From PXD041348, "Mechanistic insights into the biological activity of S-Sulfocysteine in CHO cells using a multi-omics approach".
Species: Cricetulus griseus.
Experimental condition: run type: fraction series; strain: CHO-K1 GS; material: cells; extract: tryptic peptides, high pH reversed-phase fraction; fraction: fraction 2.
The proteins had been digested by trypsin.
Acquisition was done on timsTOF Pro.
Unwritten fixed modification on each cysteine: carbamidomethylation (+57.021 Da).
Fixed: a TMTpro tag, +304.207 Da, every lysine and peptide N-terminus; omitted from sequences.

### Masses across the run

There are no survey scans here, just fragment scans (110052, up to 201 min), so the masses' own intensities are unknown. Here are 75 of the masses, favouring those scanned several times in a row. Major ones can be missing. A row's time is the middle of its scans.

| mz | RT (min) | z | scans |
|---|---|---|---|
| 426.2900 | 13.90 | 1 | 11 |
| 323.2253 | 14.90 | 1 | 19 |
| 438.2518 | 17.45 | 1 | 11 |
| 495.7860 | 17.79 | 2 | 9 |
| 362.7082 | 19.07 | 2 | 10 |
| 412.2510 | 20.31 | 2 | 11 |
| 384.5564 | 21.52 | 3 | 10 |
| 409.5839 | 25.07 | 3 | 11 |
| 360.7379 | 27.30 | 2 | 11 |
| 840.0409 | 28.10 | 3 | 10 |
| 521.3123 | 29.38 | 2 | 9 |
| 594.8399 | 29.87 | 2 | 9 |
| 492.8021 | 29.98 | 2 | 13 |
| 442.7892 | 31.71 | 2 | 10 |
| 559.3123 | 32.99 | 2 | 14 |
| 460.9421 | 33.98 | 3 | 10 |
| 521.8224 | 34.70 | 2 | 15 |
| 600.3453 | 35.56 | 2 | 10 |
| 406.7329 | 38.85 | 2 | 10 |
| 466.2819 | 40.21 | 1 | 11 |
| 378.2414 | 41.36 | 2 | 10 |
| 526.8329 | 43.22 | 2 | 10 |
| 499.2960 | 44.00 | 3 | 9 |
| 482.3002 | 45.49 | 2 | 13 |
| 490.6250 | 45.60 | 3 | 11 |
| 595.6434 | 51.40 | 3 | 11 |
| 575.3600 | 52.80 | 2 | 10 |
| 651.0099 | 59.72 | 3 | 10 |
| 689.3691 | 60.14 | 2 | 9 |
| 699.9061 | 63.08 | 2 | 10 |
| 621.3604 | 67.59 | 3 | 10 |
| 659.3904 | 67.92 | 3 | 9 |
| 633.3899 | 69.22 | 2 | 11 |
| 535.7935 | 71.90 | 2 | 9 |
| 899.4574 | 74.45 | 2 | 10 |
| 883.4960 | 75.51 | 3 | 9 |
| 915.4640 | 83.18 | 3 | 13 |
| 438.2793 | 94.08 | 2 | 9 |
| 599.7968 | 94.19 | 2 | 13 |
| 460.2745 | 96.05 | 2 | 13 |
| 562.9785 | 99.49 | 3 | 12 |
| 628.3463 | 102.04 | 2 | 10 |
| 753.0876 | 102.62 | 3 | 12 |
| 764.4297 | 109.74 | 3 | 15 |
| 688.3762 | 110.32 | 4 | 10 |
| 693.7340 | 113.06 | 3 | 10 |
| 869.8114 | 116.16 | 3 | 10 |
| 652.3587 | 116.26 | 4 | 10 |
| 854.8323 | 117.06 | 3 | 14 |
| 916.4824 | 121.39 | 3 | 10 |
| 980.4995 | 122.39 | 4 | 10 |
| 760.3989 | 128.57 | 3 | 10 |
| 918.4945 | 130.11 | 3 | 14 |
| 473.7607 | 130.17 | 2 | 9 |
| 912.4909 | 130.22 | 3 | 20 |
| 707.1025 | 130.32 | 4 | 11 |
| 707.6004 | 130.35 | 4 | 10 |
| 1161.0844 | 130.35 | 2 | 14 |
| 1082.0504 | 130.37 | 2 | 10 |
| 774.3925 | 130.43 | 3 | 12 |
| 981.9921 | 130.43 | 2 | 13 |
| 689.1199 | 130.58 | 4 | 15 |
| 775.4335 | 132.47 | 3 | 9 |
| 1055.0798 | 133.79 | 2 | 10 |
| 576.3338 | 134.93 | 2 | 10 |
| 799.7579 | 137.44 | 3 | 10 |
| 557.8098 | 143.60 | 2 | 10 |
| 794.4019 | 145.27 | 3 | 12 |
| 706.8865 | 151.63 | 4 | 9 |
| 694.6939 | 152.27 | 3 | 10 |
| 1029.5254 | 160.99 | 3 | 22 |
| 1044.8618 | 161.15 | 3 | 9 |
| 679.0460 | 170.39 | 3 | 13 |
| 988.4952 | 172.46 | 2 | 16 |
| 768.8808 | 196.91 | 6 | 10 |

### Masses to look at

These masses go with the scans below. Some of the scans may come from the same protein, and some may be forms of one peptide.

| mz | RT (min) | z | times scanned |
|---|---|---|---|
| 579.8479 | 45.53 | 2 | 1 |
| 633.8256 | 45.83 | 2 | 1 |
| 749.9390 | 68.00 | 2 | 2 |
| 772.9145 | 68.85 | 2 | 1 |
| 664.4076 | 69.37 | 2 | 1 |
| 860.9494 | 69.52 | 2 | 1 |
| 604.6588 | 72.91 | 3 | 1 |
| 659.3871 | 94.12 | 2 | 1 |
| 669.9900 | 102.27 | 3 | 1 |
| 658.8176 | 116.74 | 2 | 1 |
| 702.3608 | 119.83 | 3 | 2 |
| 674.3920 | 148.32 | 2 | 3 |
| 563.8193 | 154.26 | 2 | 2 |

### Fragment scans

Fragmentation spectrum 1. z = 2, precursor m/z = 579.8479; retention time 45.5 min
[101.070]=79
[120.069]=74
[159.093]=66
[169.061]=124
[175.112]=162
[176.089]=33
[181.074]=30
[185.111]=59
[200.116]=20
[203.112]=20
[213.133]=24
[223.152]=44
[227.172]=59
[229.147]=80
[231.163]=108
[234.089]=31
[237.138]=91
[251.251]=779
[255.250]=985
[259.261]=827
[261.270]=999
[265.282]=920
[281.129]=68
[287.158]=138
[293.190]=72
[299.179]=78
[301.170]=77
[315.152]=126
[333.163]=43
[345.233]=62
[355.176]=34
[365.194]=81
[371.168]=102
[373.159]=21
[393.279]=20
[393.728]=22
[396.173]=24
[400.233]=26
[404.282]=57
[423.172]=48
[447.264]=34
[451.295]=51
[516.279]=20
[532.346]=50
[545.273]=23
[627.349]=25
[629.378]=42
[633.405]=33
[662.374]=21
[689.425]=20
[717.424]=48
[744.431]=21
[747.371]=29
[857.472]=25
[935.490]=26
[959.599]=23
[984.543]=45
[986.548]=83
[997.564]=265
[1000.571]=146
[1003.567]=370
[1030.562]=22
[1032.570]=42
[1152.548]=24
Shortlist:
#1 VQGQVAPR - probable
Peaks accounted for:
| m/z | ion |
|---|---|
| 101.070 | imm(Q) |
| 404.282 | b1 |
| 532.346 | b2 |
| 717.424 | b4 |
| 627.349 | y6 |
| 213.133 | y4-NH3^2 |
| 689.425 | a4 |

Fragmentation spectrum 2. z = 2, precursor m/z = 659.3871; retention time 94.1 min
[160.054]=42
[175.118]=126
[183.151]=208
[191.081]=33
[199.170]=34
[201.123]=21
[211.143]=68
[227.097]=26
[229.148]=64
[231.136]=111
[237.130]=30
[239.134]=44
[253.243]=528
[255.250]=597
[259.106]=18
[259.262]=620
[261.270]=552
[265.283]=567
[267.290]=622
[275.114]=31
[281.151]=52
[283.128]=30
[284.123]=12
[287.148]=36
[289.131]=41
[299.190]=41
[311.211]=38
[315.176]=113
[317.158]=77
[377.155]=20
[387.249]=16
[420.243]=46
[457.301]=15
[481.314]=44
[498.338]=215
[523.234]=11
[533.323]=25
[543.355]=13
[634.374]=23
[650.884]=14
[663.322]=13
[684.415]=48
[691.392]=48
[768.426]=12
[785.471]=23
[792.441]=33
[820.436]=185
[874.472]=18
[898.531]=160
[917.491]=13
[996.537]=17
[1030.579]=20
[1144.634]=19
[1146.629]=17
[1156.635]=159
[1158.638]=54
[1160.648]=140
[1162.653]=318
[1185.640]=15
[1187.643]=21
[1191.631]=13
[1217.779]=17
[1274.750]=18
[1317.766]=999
Shortlist:
#1 DITGEPLIR - probable
Peaks accounted for:
| m/z | ion |
|---|---|
| 1317.766 | p |
| 498.338 | y4 |
| 820.436 | b5 |
| 898.531 | y8 |
| 175.118 | y1 |
| 684.415 | y6 |
| 691.392 | b4 |
| 420.243 | b1 |
| 481.314 | y4-NH3 |
| 792.441 | a5 |
| 533.323 | b2 |
| 634.374 | b3 |
| 1030.579 | b7 |
| 650.884 | p-NH3^2 |
| 917.491 | b6 |
| 768.426 | y7-NH3 |

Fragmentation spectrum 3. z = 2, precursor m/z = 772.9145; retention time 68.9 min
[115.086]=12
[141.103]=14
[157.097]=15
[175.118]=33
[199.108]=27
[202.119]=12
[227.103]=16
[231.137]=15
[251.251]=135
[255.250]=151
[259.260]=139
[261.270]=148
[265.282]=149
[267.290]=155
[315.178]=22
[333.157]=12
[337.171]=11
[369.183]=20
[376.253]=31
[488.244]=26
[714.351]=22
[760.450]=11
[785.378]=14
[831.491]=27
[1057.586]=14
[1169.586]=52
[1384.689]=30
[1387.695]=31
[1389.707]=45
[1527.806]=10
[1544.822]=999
Shortlist:
#1 APSSLAPEPESR - probable
Peaks accounted for:
| m/z | ion |
|---|---|
| 1544.822 | p |
| 1169.586 | y11 |
| 175.118 | y1 |
| 376.253 | b1 |
| 831.491 | b6 |
| 488.244 | y4 |
| 714.351 | y6 |
| 785.378 | y7 |
| 1057.586 | b8 |
| 760.450 | b5 |

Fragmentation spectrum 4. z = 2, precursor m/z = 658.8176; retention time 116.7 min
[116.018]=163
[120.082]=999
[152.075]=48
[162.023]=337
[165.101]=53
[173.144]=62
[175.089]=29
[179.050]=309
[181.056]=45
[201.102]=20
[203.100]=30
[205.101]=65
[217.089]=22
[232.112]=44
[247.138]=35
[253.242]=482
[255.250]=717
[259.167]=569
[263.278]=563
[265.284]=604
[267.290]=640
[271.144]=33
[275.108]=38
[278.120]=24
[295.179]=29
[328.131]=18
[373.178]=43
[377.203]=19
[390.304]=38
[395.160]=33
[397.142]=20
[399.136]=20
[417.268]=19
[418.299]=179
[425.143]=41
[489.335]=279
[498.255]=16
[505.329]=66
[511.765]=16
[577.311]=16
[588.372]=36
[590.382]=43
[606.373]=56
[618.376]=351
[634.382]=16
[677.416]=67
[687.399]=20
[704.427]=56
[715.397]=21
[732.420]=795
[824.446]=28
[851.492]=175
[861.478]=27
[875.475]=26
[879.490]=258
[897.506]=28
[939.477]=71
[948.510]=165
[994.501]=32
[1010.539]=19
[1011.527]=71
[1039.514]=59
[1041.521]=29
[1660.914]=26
Shortlist:
#1 LAENFCVC - secure
Peaks accounted for:
| m/z | ion |
|---|---|
| 120.082 | imm(F) |
| 732.420 | b4 |
| 618.376 | b3 |
| 179.050 | y1 |
| 489.335 | b2 |
| 879.490 | b5 |
| 418.299 | b1 |
| 851.492 | a5 |
| 1011.527 | a6 |
| 1039.514 | b6 |
| 704.427 | a4 |
| 590.382 | a3 |
| 390.304 | a1 |
| 861.478 | b5-H2O |
| 278.120 | y2 |
| 715.397 | b4-NH3 |

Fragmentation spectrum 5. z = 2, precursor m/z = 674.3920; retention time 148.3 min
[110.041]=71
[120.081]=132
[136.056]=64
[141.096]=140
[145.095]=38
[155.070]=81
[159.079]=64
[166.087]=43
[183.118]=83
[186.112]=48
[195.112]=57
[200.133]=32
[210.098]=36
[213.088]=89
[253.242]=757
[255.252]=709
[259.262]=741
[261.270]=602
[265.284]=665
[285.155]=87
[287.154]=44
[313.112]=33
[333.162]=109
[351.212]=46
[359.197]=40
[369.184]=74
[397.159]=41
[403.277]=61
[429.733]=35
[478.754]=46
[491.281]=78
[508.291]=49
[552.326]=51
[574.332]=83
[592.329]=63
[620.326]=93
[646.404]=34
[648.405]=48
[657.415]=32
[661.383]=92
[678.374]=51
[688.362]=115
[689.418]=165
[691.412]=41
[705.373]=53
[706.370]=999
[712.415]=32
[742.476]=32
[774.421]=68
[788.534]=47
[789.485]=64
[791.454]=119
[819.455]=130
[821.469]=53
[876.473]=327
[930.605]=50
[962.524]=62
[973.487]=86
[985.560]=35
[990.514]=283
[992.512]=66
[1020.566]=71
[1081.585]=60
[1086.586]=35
Shortlist:
#1 ADTNLGNILL - secure
Peaks accounted for:
| m/z | ion |
|---|---|
| 706.370 | b4 |
| 876.473 | b6 |
| 990.514 | b7 |
| 819.455 | b5 |
| 791.454 | a5 |
| 688.362 | b4-H2O |
| 285.155 | int(NLG) |
| 973.487 | b7-NH3 |
| 491.281 | b2 |
| 592.329 | b3 |
| 962.524 | a7 |
| 678.374 | a4 |
| 1086.586 | b8-NH3 |

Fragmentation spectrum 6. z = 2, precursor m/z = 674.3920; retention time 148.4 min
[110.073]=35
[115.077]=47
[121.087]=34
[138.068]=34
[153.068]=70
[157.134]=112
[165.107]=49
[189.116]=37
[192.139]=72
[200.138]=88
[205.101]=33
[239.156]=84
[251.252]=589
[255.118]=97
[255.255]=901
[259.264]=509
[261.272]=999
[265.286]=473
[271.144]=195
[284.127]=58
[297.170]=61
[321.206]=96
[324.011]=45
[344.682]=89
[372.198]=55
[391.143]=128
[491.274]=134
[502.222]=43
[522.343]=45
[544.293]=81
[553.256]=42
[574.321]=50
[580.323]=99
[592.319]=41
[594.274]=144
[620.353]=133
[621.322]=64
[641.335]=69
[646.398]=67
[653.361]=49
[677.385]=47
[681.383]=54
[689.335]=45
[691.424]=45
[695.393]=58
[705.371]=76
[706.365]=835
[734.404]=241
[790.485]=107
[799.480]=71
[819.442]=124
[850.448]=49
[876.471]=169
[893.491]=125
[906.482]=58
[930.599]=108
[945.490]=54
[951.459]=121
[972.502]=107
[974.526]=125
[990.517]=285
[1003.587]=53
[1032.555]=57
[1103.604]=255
Same precursor as scan 5 and at about the same time. The peaks in common include that scan's b2, b3, b4, b5, b6 and b7.
Shortlist:
#1 ADTNLGNILL - secure
Peaks accounted for:
| m/z | ion |
|---|---|
| 706.365 | b4 |
| 990.517 | b7 |
| 1103.604 | b8 |
| 876.471 | b6 |
| 491.274 | b2 |
| 819.442 | b5 |
| 972.502 | b7-H2O |
| 574.321 | b3-H2O |
| 689.335 | b4-NH3 |
| 592.319 | b3 |

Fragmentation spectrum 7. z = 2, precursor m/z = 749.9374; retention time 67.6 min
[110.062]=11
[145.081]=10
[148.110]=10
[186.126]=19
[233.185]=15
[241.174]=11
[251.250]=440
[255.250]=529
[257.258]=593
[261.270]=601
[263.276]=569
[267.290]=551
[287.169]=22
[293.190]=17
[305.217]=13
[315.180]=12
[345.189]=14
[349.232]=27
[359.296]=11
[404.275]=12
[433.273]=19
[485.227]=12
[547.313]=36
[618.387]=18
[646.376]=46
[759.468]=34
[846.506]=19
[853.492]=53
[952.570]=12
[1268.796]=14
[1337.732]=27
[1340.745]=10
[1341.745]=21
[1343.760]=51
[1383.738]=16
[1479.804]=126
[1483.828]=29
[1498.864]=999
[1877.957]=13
Shortlist:
#1 QNVISSDK - probable
Peaks accounted for:
| m/z | ion |
|---|---|
| 1498.864 | p |
| 853.492 | y5 |
| 646.376 | b3 |
| 547.313 | b2 |
| 759.468 | b4 |
| 433.273 | b1 |
| 846.506 | b5 |
| 618.387 | a3 |
| 305.217 | intact tag |
| 952.570 | y6 |

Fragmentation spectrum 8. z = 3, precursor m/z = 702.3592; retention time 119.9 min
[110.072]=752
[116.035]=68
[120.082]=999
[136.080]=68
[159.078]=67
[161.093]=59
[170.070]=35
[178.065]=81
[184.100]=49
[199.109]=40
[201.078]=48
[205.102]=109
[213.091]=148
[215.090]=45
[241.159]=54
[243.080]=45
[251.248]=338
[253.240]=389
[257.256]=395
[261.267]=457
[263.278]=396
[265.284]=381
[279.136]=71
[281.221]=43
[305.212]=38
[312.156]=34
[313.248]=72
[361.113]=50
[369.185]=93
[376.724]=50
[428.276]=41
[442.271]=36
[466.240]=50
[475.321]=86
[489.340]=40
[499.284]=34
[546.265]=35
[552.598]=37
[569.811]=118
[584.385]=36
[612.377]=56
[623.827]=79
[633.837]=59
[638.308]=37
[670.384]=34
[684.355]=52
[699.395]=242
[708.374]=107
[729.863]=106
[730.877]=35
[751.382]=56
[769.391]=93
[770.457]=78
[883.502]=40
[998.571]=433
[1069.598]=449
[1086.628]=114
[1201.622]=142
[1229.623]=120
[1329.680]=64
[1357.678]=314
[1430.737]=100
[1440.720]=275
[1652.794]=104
Shortlist:
#1 GIHSAIDACQTPDVVFA - secure
Peaks accounted for:
| m/z | ion |
|---|---|
| 120.082 | imm(F) |
| 110.072 | imm(H) |
| 1069.598 | b8 |
| 998.571 | b7 |
| 1357.678 | b10 |
| 1440.720 | b11-H2O |
| 1229.623 | b9 |
| 729.863 | b11^2 |
| 1652.794 | b13-H2O |
| 769.391 | b12-H2O^2 |
| 475.321 | b2 |
| 770.457 | b5 |
| 159.078 | int(SA) |
| 612.377 | b3 |
| 376.724 | b5-H2O^2 |
| 199.109 | int(TP) |
| 442.271 | b6^2 |
| 584.385 | a3 |
| 312.156 | int(PDV) |

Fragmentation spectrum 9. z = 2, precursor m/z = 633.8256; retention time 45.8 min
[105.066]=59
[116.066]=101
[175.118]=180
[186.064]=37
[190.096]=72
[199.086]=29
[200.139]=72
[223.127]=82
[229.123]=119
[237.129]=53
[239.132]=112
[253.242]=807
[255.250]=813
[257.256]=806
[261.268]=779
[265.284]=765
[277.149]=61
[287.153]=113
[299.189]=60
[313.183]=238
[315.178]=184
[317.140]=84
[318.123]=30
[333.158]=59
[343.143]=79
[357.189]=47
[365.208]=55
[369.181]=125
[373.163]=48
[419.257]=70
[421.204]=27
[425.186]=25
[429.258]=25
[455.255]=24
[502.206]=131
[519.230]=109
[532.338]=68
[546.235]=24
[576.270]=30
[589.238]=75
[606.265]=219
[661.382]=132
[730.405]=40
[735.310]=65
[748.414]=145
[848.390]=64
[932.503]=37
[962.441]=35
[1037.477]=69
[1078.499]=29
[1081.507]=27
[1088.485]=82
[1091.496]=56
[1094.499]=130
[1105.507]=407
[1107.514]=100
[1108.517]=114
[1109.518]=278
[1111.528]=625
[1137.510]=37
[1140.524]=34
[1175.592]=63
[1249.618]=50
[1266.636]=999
Shortlist:
#1 NLESPSCR - probable
Peaks accounted for:
| m/z | ion |
|---|---|
| 1266.636 | p |
| 606.265 | y5 |
| 175.118 | y1 |
| 748.414 | b4 |
| 661.382 | b3 |
| 502.206 | y4-NH3 |
| 519.230 | y4 |
| 317.140 | y2-H2O |
| 589.238 | y5-NH3 |
| 419.257 | b1 |
| 532.338 | b2 |
| 735.310 | y6 |
| 848.390 | y7 |
| 730.405 | b4-H2O |
| 932.503 | b6 |
| 318.123 | y2-NH3 |

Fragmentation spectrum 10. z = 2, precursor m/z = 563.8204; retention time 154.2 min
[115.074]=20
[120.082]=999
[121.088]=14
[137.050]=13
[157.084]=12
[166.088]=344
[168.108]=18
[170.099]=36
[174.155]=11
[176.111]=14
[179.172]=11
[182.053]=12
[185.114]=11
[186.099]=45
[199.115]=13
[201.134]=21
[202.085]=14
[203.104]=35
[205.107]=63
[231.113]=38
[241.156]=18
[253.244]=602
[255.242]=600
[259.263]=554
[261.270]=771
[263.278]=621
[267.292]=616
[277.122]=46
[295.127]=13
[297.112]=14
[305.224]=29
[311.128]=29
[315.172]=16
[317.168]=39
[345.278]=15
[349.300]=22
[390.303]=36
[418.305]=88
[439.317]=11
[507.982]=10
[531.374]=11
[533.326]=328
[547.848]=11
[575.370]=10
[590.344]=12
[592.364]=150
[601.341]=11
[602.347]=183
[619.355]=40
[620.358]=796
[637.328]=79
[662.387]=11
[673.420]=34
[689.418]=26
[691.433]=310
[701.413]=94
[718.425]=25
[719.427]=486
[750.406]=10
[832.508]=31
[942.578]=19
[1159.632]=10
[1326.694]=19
Shortlist:
#1 LDSVIEF - secure
Peaks accounted for:
| m/z | ion |
|---|---|
| 120.082 | imm(F) |
| 620.358 | b3 |
| 719.427 | b4 |
| 166.088 | y1 |
| 533.326 | b2 |
| 691.433 | a4 |
| 602.347 | b3-H2O |
| 592.364 | a3 |
| 701.413 | b4-H2O |
| 418.305 | b1 |
| 277.122 | y2-H2O |
| 390.303 | a1 |
| 832.508 | b5 |
| 295.127 | y2 |

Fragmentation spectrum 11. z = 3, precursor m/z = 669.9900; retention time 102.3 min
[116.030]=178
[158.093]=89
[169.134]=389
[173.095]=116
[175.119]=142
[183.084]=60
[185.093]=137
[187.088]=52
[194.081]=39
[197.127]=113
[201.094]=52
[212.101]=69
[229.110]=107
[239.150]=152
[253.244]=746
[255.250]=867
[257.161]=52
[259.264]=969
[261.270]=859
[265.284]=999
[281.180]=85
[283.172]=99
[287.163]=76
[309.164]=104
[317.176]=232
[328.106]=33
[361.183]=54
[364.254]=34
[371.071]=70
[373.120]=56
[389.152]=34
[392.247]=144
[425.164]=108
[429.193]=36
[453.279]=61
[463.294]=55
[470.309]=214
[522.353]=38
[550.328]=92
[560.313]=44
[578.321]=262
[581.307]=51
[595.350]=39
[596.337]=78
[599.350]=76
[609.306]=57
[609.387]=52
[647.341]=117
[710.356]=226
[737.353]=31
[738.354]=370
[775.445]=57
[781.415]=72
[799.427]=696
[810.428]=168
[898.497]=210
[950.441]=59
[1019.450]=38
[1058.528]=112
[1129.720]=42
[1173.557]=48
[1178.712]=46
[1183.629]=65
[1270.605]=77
Shortlist:
#1 SWCPDCVEAEPVVR - secure
Peaks accounted for:
| m/z | ion |
|---|---|
| 799.427 | y7 |
| 738.354 | b3 |
| 578.321 | b2 |
| 710.356 | a3 |
| 470.309 | y4 |
| 898.497 | y8 |
| 392.247 | b1 |
| 175.119 | y1 |
| 1058.528 | y9 |
| 550.328 | a2 |
| 158.093 | y1-NH3 |
| 1270.605 | y11 |
| 599.350 | y5 |
| 781.415 | y7-H2O |
| 453.279 | y4-NH3 |
| 950.441 | b5 |
| 373.120 | int(CPD) |
| 257.161 | y2-NH3 |
| 1173.557 | y10 |
| 560.313 | b2-H2O |
| 364.254 | a1 |

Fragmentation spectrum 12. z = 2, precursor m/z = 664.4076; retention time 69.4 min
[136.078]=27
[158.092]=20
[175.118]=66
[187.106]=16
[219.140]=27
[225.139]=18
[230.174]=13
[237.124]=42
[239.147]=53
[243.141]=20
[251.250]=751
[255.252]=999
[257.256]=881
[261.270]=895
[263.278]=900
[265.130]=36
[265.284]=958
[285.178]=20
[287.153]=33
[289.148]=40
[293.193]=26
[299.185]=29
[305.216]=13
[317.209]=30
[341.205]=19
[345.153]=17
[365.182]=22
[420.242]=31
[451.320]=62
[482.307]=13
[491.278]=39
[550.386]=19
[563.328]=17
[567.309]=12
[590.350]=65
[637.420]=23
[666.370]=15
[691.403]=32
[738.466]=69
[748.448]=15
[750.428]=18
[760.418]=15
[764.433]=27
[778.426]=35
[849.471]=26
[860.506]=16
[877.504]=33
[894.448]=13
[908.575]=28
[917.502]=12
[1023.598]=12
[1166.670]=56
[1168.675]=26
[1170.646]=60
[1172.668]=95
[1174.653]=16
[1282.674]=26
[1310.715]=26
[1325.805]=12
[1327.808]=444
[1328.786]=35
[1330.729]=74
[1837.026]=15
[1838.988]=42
Shortlist:
#1 DAVTSVK - probable
Peaks accounted for:
| m/z | ion |
|---|---|
| 1327.808 | p |
| 738.466 | y4 |
| 590.350 | b3 |
| 451.320 | y1 |
| 491.278 | b2 |
| 778.426 | b5 |
| 877.504 | b6 |
| 420.242 | b1 |
| 908.575 | y6 |
| 637.420 | y3 |
| 550.386 | y2 |
| 750.428 | a5 |
| 760.418 | b5-H2O |
| 305.216 | intact tag |

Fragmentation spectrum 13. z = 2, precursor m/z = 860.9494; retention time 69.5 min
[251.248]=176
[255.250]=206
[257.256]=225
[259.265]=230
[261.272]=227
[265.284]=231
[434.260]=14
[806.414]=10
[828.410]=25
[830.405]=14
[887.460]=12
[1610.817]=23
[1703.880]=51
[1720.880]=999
Shortlist:
#1 ENASQCFEK - probable
Peaks accounted for:
| m/z | ion |
|---|---|
| 1720.880 | p |
| 434.260 | b1 |
| 887.460 | y4 |

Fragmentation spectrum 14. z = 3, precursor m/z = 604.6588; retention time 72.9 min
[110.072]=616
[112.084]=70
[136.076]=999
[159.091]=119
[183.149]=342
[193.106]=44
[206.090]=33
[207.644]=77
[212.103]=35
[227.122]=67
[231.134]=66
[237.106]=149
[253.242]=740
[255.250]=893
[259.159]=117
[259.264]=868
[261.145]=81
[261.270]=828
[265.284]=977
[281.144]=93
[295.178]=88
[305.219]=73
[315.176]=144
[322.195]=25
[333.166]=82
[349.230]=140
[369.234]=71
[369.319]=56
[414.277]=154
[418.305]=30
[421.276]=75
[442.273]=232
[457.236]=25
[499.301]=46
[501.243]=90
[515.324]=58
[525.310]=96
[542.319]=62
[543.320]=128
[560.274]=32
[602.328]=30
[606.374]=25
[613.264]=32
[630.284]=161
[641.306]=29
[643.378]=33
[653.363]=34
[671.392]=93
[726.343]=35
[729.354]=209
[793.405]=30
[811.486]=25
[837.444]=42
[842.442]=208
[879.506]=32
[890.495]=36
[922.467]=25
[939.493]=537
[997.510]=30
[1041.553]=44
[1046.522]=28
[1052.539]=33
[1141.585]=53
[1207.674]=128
Shortlist:
#1 HTQTTPLVEYYR - secure
Peaks accounted for:
| m/z | ion |
|---|---|
| 136.076 | imm(Y) |
| 110.072 | imm(H) |
| 939.493 | y7 |
| 442.273 | b1 |
| 729.354 | y5 |
| 842.442 | y6 |
| 630.284 | y4 |
| 414.277 | a1 |
| 543.320 | b2 |
| 525.310 | b2-H2O |
| 501.243 | y3 |
| 515.324 | a2 |
| 1141.585 | y9 |
| 653.363 | b3-H2O |
| 643.378 | a3 |
| 613.264 | y4-NH3 |
| 922.467 | y7-NH3 |

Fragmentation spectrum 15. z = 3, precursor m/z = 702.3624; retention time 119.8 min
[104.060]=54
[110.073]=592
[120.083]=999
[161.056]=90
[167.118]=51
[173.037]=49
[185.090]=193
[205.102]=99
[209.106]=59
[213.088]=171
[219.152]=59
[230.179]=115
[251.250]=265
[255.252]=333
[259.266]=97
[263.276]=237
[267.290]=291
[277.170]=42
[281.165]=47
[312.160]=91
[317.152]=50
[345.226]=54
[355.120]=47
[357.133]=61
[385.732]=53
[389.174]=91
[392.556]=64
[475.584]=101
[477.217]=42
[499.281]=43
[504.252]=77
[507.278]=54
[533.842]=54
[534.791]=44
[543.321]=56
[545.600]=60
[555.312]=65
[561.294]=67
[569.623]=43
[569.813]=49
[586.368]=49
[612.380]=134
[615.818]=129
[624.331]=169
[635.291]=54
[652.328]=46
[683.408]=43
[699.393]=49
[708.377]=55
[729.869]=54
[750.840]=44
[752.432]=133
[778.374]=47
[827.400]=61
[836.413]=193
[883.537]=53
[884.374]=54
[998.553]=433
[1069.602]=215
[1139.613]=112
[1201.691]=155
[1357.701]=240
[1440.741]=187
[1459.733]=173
The same precursor as scan 8 and at about the same time. Shared peaks include that scan's b3, b7, b8, b10 and b11^2.
Shortlist:
#1 GIHSAIDACQTPDVVFA - uncertain
Peaks accounted for:
| m/z | ion |
|---|---|
| 120.083 | imm(F) |
| 110.073 | imm(H) |
| 998.553 | b7 |
| 1357.701 | b10 |
| 1069.602 | b8 |
| 1440.741 | b11-H2O |
| 612.380 | b3 |
| 752.432 | b5-H2O |
| 827.400 | b13-NH3^2 |
| 729.869 | b11^2 |
| 883.537 | b6 |
| 385.732 | b5^2 |

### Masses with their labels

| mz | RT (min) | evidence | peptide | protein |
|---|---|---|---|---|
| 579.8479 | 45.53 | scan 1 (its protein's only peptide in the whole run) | VQGQVAPR | Espl1 (rests on one peptide) |
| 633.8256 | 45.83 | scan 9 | NLESPSCR | Ak2 |
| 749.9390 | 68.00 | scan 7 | QNVISSDK | Polypeptide N-acetylgalactosaminyltransferase (G3H1P2) |
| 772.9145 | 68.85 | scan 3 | APSSLAPEPESR | Ak2 |
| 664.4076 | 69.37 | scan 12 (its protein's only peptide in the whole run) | DAVTSVK | Arl6 (rests on one peptide) |
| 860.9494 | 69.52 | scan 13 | ENASQCFEK | Ctr9 |
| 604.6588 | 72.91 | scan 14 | HTQTTPLVEYYR | Ak2 |
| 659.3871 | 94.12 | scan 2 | DITGEPLIR | Ak2 |
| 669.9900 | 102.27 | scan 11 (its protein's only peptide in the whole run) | SWCPDCVEAEPVVR | Thioredoxin domain-containing protein 17 (G3HSA7) (rests on one peptide) |
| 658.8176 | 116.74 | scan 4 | LAENFCVC | Ak2 |
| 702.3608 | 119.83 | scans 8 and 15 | GIHSAIDACQTPDVVFA | Ak2 |
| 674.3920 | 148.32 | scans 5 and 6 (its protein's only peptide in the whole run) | ADTNLGNILL | Nup50 (rests on one peptide) |
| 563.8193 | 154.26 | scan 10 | LDSVIEF | Ak2 |

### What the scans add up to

- Scans 2, 3, 4, 8, 9, 10 and 14: 7 peptides of Adenylate kinase 2, mitochondrial (Ak2, A0A9J7FF76). These scans cover residues 2-13, 35-42, 86-93, 122-128, 166-174, 191-202 and 205-221 of its 239 residues. Scan 15 may belong here too.